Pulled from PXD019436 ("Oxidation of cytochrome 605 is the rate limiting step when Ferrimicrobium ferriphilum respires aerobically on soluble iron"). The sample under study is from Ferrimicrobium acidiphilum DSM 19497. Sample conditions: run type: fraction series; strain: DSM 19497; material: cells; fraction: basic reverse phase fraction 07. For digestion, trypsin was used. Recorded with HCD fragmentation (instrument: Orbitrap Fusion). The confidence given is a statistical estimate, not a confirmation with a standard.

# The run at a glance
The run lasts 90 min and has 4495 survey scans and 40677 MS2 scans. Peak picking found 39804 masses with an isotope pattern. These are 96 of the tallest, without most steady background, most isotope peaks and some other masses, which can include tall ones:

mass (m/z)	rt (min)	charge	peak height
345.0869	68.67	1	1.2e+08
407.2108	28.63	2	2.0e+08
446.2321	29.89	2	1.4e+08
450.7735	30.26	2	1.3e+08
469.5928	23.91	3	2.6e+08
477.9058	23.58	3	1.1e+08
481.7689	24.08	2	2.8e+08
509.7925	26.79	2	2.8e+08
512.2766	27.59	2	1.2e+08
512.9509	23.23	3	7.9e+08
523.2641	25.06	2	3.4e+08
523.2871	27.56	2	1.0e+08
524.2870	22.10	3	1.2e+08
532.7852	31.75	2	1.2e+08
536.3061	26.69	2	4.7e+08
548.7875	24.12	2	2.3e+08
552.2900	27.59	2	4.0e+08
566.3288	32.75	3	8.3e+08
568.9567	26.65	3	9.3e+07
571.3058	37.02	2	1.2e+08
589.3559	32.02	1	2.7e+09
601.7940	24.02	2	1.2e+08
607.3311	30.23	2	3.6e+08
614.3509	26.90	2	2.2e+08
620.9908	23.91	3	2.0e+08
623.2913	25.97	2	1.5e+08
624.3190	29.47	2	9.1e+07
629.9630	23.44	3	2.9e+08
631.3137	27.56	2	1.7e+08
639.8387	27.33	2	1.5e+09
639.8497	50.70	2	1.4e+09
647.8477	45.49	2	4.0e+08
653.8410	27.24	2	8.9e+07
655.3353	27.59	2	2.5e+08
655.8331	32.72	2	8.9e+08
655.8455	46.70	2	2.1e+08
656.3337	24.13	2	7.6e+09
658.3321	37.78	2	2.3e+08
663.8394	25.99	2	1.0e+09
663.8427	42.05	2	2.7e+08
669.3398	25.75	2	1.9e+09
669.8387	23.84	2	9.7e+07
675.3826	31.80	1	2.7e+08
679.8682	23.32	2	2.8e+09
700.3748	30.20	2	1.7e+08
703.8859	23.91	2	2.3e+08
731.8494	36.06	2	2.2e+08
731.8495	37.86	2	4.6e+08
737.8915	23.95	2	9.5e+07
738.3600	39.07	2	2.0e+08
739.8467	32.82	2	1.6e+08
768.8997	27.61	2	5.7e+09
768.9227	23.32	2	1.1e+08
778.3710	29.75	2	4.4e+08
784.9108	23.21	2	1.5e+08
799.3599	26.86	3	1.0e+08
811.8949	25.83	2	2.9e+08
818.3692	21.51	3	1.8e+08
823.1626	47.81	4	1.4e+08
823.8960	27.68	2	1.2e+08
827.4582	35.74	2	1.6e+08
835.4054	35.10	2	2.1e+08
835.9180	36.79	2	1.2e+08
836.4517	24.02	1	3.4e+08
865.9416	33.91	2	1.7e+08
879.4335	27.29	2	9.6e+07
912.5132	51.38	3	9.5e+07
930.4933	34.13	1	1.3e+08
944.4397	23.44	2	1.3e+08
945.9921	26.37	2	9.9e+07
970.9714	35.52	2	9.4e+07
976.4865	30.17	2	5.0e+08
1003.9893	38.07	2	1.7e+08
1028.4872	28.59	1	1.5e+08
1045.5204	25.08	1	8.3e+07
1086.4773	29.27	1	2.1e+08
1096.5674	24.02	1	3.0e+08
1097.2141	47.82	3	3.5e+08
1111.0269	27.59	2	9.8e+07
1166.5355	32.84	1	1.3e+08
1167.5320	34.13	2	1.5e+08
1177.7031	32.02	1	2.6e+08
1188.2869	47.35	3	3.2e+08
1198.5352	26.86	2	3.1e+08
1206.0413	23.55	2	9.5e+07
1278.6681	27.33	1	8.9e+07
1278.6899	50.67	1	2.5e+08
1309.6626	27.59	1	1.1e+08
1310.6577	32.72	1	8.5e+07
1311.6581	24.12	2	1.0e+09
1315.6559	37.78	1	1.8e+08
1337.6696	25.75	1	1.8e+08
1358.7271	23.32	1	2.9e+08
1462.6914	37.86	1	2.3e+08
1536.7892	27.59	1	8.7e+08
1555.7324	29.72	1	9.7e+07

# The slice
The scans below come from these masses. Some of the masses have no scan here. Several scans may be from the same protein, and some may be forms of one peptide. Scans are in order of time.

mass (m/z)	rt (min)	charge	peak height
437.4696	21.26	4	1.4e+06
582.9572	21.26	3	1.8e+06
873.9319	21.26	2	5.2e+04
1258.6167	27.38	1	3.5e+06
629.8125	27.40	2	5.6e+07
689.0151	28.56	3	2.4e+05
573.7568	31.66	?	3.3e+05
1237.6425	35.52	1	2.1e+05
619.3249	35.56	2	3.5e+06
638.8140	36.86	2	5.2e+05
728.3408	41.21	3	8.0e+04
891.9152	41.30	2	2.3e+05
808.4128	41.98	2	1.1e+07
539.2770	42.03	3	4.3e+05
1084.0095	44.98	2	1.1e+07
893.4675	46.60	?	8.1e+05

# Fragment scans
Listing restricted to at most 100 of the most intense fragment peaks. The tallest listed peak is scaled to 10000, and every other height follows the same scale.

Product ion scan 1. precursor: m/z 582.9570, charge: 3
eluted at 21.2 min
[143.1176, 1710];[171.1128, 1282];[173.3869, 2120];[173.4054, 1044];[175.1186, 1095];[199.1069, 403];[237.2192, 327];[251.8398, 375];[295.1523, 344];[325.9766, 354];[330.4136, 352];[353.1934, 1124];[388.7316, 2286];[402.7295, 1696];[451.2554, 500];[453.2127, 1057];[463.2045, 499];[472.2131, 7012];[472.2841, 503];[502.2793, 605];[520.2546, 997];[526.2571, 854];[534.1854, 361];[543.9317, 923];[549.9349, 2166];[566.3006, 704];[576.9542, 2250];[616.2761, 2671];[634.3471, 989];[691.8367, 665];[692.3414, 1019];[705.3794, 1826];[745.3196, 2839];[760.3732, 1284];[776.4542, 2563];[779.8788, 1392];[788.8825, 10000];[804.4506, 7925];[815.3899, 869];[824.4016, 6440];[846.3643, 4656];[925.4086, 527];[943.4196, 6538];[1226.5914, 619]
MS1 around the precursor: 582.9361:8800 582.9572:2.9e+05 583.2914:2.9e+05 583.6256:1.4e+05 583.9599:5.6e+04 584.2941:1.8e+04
Fragment annotation: y1 (175.1186); y3 (453.2127); y4 (616.2761); y5 (745.3196); y6 (846.3643); y7 (943.4196); y7(2+) (472.2131); y11(2+) (691.8367); y12(2+) (760.3732); y13(2+) (788.8825); y13(3+) (526.2571); y14(2+) (824.4016); y14(3+) (549.9349); b2 (171.1128); b7 (705.3794); b7(2+) (353.1934); b8 (804.4506); b8(2+) (402.7295); b9(2+) (451.2554); b11(2+) (566.3006); y7-H2O (925.4086); y7-H2O(2+) (463.2045); y13-H2O(2+) (779.8788); y14-H2O(2+) (815.3899); a2 (143.1176); a8 (776.4542); p-H2O(3+) (576.9542); int. PT (199.1069); y11(2+) 13C (692.3414)
Peptide candidates:
  VAGHRPSVPTEYYDR (confidence 99%)
From: Histidinol-phosphatase (FEAC_18500, A0A0D8FTC4)

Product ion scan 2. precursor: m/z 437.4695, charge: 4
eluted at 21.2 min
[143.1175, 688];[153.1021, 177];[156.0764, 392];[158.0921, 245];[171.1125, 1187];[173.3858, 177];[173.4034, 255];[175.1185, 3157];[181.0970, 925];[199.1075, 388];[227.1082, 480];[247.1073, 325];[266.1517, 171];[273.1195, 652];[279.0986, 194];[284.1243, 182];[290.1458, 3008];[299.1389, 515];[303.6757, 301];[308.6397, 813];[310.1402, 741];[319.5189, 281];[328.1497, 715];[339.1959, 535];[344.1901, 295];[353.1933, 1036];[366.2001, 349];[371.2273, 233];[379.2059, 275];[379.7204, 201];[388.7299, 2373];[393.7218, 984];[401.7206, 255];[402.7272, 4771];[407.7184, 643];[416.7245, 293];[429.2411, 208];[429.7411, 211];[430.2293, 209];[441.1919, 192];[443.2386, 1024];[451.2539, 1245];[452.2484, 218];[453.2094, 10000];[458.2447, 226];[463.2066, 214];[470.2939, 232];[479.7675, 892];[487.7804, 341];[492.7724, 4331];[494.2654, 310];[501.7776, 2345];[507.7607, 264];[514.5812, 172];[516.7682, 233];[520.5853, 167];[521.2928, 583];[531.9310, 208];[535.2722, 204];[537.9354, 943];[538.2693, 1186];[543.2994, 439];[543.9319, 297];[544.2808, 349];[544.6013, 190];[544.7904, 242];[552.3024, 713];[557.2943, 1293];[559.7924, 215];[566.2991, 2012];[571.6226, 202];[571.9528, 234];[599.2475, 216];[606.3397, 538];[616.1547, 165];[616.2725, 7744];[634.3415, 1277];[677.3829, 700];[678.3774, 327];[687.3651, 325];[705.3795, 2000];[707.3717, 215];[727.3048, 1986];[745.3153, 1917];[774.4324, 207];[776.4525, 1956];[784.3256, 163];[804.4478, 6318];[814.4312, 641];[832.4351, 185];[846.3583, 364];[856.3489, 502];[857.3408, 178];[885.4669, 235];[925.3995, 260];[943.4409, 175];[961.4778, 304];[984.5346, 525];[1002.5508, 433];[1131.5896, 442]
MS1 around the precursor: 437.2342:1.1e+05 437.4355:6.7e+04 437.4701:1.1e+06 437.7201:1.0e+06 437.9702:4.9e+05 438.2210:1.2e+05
Same neutral mass as scan 1, in a different charge state and at about the same time. Shared peaks include scan 1's b8(2+), b9(2+), b11(2+), y1, y3, y4, y5 and y6.
Fragment annotation: y1 (175.1185); y2 (290.1458); y3 (453.2094); y3(2+) (227.1082); y4 (616.2725); y4(2+) (308.6397); y5 (745.3153); y6 (846.3583); b2 (171.1125); b5 (521.2928); b7 (705.3795); b7(2+) (353.1933); b8 (804.4478); b8(2+) (402.7272); b9(2+) (451.2539); b10 (1002.5508); b10(2+) (501.7776); b11 (1131.5896); b11(2+) (566.2991); y1-NH3 (158.0921); y2-NH3 (273.1195); y4-NH3 (599.2475); y5-H2O (727.3048); y7-H2O (925.3995); y7-H2O(2+) (463.2066); b2-H2O (153.1021); b7-H2O (687.3651); b7-H2O(2+) (344.1901); b8-H2O(2+) (393.7218); b10-H2O (984.5346); b10-H2O(2+) (492.7724); b11-H2O(2+) (557.2943); a2 (143.1175); a7 (677.3829); a8 (776.4525); int. PT-H2O (181.0970); int. PT (199.1075); int. YD (279.0986); int. PTE-H2O (310.1402); int. PTE (328.1497)
Peptide candidates:
  VAGHRPSVPTEYYDR (confidence 99%)
From: Histidinol-phosphatase (FEAC_18500, A0A0D8FTC4)

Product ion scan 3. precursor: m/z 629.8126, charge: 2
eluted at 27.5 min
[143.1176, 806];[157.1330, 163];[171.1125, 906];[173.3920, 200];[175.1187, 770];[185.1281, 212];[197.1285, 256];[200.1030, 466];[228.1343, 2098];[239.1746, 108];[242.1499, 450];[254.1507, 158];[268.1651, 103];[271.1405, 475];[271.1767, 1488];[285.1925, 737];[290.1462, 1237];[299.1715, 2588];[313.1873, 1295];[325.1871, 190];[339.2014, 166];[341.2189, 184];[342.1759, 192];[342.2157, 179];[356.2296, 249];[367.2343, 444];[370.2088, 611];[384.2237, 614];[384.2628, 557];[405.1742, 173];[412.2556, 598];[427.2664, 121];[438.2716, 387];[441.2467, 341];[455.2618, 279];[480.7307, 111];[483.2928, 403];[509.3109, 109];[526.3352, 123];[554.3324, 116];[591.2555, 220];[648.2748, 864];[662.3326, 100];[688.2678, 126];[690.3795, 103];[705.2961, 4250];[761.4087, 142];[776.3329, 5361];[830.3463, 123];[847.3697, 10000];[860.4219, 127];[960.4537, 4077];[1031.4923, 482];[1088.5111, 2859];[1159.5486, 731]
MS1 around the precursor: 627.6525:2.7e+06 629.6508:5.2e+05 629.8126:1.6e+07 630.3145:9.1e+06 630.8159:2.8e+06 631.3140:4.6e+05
Fragment annotation: y1 (175.1187); y2 (290.1462); y3 (405.1742); y4 (591.2555); y5 (648.2748); y6 (705.2961); y7 (776.3329); y8 (847.3697); y9 (960.4537); y9(2+) (480.7307); y10 (1031.4923); y11 (1088.5111); y12 (1159.5486); b2 (171.1125); b3 (228.1343); b4 (299.1715); b5 (412.2556); b6 (483.2928); b7 (554.3324); y6-NH3 (688.2678); y8-NH3 (830.3463); a2 (143.1176); a4 (271.1767); a5 (384.2628); a7 (526.3352); int. AI-CO (157.1330); int. AI (185.1281); int. AGA (200.1030); int. GAI (242.1499); int. AGAI (313.1873)
Peptide candidates:
  VAGAIAAGGWDDR (confidence 99%)
From: Malyl-CoA lyase (mcl1, A0A0D8FWP4)

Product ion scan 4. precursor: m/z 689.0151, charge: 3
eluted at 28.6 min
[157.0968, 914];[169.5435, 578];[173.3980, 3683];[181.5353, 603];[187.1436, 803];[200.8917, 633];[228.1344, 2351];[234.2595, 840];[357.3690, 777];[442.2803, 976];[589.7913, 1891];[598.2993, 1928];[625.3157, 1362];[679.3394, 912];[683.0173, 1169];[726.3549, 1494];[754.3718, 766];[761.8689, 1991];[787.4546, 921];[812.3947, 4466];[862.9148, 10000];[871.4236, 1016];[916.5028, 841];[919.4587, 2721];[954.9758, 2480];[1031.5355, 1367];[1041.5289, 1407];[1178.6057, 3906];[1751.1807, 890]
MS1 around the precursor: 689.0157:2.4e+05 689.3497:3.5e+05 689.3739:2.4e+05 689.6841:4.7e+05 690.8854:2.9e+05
Fragment annotation: y9 (871.4236); y11 (1041.5289); y12 (1178.6057); y12(2+) (589.7913); y13(2+) (625.3157); y15(2+) (726.3549); y16(2+) (761.8689); y17(2+) (812.3947); y18(2+) (862.9148); y19(2+) (919.4587); y20(2+) (954.9758); b2 (157.0968); b3 (228.1344); p-H2O(3+) (683.0173)
Peptide candidates:
  GVALTTASDAHGLGDVADRAPA (confidence 90%)
From: Histidinol-phosphatase (FEAC_18500, A0A0D8FTC4)

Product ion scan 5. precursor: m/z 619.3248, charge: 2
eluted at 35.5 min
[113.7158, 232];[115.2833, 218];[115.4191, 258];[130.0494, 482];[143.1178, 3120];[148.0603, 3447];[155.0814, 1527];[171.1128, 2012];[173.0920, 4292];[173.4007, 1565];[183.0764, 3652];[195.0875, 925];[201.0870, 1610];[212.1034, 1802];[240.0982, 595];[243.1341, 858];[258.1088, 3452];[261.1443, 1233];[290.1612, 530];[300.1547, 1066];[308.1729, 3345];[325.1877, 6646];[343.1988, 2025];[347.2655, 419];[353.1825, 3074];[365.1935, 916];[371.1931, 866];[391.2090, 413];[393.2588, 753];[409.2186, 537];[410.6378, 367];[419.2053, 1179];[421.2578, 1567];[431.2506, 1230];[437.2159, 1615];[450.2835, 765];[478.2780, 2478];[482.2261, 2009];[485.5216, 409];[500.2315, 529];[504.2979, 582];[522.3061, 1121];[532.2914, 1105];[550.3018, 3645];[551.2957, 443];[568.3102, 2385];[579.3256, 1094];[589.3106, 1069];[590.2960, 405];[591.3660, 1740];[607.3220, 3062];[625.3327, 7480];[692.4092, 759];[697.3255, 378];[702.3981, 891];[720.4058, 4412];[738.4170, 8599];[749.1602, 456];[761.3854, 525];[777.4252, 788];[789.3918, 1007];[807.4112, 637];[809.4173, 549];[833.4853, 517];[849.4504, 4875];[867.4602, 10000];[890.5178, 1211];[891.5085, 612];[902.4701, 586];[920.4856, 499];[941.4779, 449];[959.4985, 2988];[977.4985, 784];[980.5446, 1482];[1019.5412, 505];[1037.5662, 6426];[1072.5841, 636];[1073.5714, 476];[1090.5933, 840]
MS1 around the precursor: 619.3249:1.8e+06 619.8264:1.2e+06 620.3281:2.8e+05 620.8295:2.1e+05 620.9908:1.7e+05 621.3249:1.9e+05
Fragment annotation: y1 (148.0603); y2 (261.1443); y4 (431.2506); y5 (568.3102); y6 (625.3327); y7 (738.4170); y8 (867.4602); y9 (980.5446); y10 (1037.5662); b2 (201.0870); b3 (258.1088); b4 (371.1931); b5 (500.2315); b9 (920.4856); b10 (977.4985); b11 (1090.5933); y1-H2O (130.0494); y2-H2O (243.1341); y3-H2O (300.1547); y5-H2O (550.3018); y6-H2O (607.3220); y7-H2O (720.4058); y8-H2O (849.4504); b2-H2O (183.0764); b3-H2O (240.0982); b4-H2O (353.1825); b5-H2O (482.2261); b8-H2O (789.3918); b9-H2O (902.4701); b10-H2O (959.4985); b11-H2O (1072.5841); a2 (173.0920); a4 (343.1988); int. GL-CO (143.1178); int. GL (171.1128); int. GH (195.0875); int. LGH (308.1729); int. GHIG (365.1935); int. LGHI (421.2578); int. ELGH (437.2159)
Peptide candidates:
  EAGLELGHIGLE (confidence 99%)
From: Malyl-CoA lyase (mcl1, A0A0D8FWP4)

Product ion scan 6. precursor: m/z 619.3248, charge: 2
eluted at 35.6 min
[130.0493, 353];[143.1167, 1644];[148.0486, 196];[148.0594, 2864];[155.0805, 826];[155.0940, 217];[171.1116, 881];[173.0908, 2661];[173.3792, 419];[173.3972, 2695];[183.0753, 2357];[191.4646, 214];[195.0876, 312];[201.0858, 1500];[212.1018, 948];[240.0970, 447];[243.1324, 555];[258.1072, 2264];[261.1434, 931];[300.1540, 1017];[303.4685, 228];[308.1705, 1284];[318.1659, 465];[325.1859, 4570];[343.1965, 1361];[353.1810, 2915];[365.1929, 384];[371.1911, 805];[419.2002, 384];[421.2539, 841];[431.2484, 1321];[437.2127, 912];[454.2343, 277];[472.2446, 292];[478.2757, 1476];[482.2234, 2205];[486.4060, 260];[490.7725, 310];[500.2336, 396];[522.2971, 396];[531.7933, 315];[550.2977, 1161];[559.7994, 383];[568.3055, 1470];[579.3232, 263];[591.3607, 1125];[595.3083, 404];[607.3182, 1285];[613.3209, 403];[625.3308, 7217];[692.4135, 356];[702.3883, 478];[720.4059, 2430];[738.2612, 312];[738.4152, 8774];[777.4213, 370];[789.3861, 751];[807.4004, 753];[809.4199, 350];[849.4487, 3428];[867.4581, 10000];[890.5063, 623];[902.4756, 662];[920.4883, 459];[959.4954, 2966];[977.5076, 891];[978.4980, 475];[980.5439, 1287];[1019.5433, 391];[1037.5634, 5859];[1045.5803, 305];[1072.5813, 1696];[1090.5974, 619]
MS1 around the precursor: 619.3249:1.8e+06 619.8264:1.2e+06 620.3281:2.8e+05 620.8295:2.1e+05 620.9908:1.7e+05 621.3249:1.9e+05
Same precursor as scan 5 and at about the same time. The peaks in common include that scan's y2, y4, y5, y6, y7, y8, y9 and y10.
Fragment annotation: y1 (148.0594); y2 (261.1434); y3 (318.1659); y4 (431.2484); y5 (568.3055); y6 (625.3308); y7 (738.4152); y8 (867.4581); y9 (980.5439); y9(2+) (490.7725); y10 (1037.5634); b2 (201.0858); b3 (258.1072); b4 (371.1911); b5 (500.2336); b6 (613.3209); b8 (807.4004); b9 (920.4883); b10 (977.5076); b11 (1090.5974); y1-H2O (130.0493); y2-H2O (243.1324); y3-H2O (300.1540); y5-H2O (550.2977); y6-H2O (607.3182); y7-H2O (720.4059); y8-H2O (849.4487); y10-H2O (1019.5433); b2-H2O (183.0753); b3-H2O (240.0970); b4-H2O (353.1810); b5-H2O (482.2234); b6-H2O (595.3083); b8-H2O (789.3861); b9-H2O (902.4756); b10-H2O (959.4954); b11-H2O (1072.5813); a2 (173.0908); a4 (343.1965); int. GL-CO (143.1167); int. GL (171.1116); int. GH (195.0876); int. LGH (308.1705); int. GHIG (365.1929); int. LGHI (421.2539); int. ELGH (437.2127)
Peptide candidates:
  EAGLELGHIGLE (confidence 99%)
From: Malyl-CoA lyase (mcl1, A0A0D8FWP4)

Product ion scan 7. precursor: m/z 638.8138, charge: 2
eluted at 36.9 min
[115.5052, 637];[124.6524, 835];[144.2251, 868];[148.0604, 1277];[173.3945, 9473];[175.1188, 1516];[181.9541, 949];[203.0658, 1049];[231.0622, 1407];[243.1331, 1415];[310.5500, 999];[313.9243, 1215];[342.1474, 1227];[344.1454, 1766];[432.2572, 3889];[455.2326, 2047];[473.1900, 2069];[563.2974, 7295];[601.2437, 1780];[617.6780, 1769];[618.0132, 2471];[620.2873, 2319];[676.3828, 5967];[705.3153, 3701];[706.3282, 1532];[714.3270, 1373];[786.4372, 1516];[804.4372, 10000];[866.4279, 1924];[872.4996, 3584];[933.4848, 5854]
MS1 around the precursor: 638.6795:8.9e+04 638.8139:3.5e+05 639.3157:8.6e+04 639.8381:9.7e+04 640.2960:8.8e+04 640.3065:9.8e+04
Fragment annotation: y1 (175.1188); y4 (432.2572); y5 (563.2974); y6 (676.3828); y7 (804.4372); y8 (933.4848); b2 (231.0622); b3 (344.1454); b4 (473.1900); b5 (601.2437); b6 (714.3270); y7-H2O (786.4372); a2 (203.0658); int. LE (243.1331)
Peptide candidates:
  DDLEQIMSVAR (confidence 99%)
From: Aspartate carbamoyltransferase (pyrB, A0A0D8FSD5)

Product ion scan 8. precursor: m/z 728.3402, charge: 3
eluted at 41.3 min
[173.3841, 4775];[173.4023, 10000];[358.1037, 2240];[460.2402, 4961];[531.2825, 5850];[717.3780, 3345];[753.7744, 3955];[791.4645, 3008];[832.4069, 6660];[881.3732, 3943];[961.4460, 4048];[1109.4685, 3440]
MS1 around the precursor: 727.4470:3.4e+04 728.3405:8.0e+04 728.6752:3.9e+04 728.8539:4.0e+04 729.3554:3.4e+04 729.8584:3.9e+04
Fragment annotation: y4 (460.2402); y5 (531.2825); y7 (717.3780); y8 (832.4069); y9 (961.4460); b8 (881.3732); b10 (1109.4685)
Peptide candidates:
  DIAADM[+15.9949]TFLDLEDSVAPSEK (confidence 90%)
From: Malyl-CoA lyase (mcl1, A0A0D8FWP4)

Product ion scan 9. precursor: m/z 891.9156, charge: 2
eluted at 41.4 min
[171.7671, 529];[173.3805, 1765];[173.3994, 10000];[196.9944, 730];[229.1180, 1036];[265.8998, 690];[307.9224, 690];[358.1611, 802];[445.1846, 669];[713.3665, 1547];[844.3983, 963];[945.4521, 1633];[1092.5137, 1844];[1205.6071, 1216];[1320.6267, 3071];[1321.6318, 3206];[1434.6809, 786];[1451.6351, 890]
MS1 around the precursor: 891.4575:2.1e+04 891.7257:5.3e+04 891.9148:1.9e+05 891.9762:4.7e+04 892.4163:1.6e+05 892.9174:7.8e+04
Fragment annotation: b7 (713.3665); b8 (844.3983); b9 (945.4521); b10 (1092.5137); b11 (1205.6071); b12 (1320.6267); y4-H2O (445.1846); int. DLE (358.1611); b12 13C (1321.6318)
Peptide candidates:
  ARDIAADMTFLDLEDS (confidence 90%)
From: Malyl-CoA lyase (mcl1, A0A0D8FWP4)

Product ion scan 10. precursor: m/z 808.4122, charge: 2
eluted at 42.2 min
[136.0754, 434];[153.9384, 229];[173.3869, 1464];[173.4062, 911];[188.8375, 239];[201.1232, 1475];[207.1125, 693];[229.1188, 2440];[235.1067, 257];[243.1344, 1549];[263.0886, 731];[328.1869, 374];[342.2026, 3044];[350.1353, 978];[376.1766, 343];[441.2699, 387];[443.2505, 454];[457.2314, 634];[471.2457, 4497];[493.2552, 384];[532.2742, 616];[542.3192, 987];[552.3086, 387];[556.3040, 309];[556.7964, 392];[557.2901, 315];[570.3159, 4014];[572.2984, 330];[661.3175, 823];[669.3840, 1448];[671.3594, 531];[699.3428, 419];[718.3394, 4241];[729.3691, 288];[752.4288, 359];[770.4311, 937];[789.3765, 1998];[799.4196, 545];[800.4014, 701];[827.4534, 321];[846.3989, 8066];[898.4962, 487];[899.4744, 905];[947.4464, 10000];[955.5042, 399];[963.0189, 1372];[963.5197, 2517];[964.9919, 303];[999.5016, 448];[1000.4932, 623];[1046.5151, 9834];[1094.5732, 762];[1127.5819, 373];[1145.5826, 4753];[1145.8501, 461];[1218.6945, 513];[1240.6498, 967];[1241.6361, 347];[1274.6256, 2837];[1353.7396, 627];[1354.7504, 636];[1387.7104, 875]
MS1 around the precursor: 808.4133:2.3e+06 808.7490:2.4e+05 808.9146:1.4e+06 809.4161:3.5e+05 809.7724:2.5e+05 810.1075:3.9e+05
Fragment annotation: y2 (263.0886); y3 (376.1766); y4 (532.2742); y5 (661.3175); y6 (718.3394); y7 (789.3765); y8 (846.3989); y9 (947.4464); y10 (1046.5151); y11 (1145.5826); y12 (1274.6256); y13 (1387.7104); b2 (229.1188); b3 (342.2026); b4 (471.2457); b5 (570.3159); b6 (669.3840); b7 (770.4311); b8 (827.4534); b9 (898.4962); b10 (955.5042); b12 (1240.6498); b13 (1353.7396); y11-H2O (1127.5819); b5-H2O (552.3086); a2 (201.1232); a4 (443.2505); a5 (542.3192); int. LE (243.1344); int. EVV (328.1869); int. LEVV (441.2699); b13 13C (1354.7504)
Peptide candidates:
  DILEVVTGAGERLDE (confidence 99%)
From: Malyl-CoA lyase (mcl1, A0A0D8FWP4)

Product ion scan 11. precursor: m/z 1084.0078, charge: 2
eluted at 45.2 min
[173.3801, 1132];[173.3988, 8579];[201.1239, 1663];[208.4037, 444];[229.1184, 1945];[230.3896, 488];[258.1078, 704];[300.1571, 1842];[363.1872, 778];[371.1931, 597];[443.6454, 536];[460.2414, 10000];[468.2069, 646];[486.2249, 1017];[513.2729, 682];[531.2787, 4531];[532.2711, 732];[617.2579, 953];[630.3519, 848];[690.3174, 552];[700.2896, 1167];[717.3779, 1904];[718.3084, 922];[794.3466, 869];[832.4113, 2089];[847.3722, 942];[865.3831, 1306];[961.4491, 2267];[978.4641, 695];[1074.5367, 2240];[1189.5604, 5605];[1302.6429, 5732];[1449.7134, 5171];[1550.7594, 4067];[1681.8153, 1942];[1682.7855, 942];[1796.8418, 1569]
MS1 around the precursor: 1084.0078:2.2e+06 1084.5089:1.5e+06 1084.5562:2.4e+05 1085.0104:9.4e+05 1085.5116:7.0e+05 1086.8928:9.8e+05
Relative to scan 8, this peptide measures about 16.00 Da lighter. Shared peaks include that scan's y4, y5, y7, y8 and y9. Shifted by that mass: that scan's b8 to 865.3831.
Fragment annotation: y3 (363.1872); y4 (460.2414); y5 (531.2787); y6 (630.3519); y7 (717.3779); y8 (832.4113); y9 (961.4491); y10 (1074.5367); y11 (1189.5604); y12 (1302.6429); y13 (1449.7134); y14 (1550.7594); y15 (1681.8153); y16 (1796.8418); b2 (229.1184); b3 (300.1571); b4 (371.1931); b5 (486.2249); b6 (617.2579); b7 (718.3084); b8 (865.3831); b9 (978.4641); y5-H2O (513.2729); b5-H2O (468.2069); b7-H2O (700.2896); b8-H2O (847.3722); a2 (201.1239); a7 (690.3174); int. AAD (258.1078)
Peptide candidates:
  DIAADMTFLDLEDSVAPSEK (confidence 99%)
From: Malyl-CoA lyase (mcl1, A0A0D8FWP4)

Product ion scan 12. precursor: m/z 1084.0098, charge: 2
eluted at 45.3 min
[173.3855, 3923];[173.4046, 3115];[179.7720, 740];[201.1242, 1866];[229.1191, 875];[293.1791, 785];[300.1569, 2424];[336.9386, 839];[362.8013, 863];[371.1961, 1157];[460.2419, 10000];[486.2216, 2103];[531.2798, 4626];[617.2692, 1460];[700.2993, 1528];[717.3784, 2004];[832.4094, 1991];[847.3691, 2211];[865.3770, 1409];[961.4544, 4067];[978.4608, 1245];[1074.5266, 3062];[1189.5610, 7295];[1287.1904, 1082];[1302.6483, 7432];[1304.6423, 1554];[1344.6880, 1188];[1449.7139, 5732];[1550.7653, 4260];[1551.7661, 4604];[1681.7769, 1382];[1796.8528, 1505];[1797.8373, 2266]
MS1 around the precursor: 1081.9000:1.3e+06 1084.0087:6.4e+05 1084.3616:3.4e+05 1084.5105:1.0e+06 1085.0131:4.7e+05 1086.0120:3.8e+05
The same precursor as scan 11 and at about the same time. Recurring here: scan 11's y8, y9, y10, y11, y12, y13, y14 and y16.
Fragment annotation: y4 (460.2419); y5 (531.2798); y7 (717.3784); y8 (832.4094); y9 (961.4544); y10 (1074.5266); y11 (1189.5610); y12 (1302.6483); y13 (1449.7139); y14 (1550.7653); y16 (1796.8528); b2 (229.1191); b3 (300.1569); b4 (371.1961); b5 (486.2216); b6 (617.2692); b8 (865.3770); b9 (978.4608); b7-H2O (700.2993); b8-H2O (847.3691); a2 (201.1242); y14 13C (1551.7661)
Peptide candidates:
  DIAADMTFLDLEDSVAPSEK (confidence 99%)
From: Malyl-CoA lyase (mcl1, A0A0D8FWP4)

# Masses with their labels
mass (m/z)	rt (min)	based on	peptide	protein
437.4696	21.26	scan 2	VAGHRPSVPTEYYDR	Histidinol-phosphatase (A0A0D8FTC4)
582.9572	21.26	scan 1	VAGHRPSVPTEYYDR	Histidinol-phosphatase (A0A0D8FTC4)
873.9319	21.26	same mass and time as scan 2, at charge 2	VAGHRPSVPTEYYDR	Histidinol-phosphatase (A0A0D8FTC4)
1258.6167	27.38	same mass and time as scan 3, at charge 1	VAGAIAAGGWDDR	mcl1
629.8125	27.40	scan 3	VAGAIAAGGWDDR	mcl1
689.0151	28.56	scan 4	GVALTTASDAHGLGDVADRAPA	Histidinol-phosphatase (A0A0D8FTC4)
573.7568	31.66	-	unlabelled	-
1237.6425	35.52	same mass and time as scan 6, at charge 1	EAGLELGHIGLE	mcl1
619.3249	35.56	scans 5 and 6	EAGLELGHIGLE	mcl1
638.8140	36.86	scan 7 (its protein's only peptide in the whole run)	DDLEQIMSVAR	pyrB (rests on one peptide)
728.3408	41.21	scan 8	DIAADM[+15.9949]TFLDLEDSVAPSEK	mcl1
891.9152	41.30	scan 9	ARDIAADMTFLDLEDS	mcl1
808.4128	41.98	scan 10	DILEVVTGAGERLDE	mcl1
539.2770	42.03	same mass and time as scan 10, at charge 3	DILEVVTGAGERLDE	mcl1
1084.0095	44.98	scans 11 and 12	DIAADMTFLDLEDSVAPSEK	mcl1
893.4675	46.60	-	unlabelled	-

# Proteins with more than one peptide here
- Scans 1, 2 and 4: 2 peptides of Histidinol-phosphatase (FEAC_18500, A0A0D8FTC4). These scans cover residues 189-203 and 243-264 of its 290 residues.
- Scans 3, 5, 6, 8, 9, 10, 11 and 12: 5 peptides of Malyl-CoA lyase (mcl1, A0A0D8FWP4). These scans cover residues 27-48, 55-67, 84-98 and 123-134 of its 313 residues.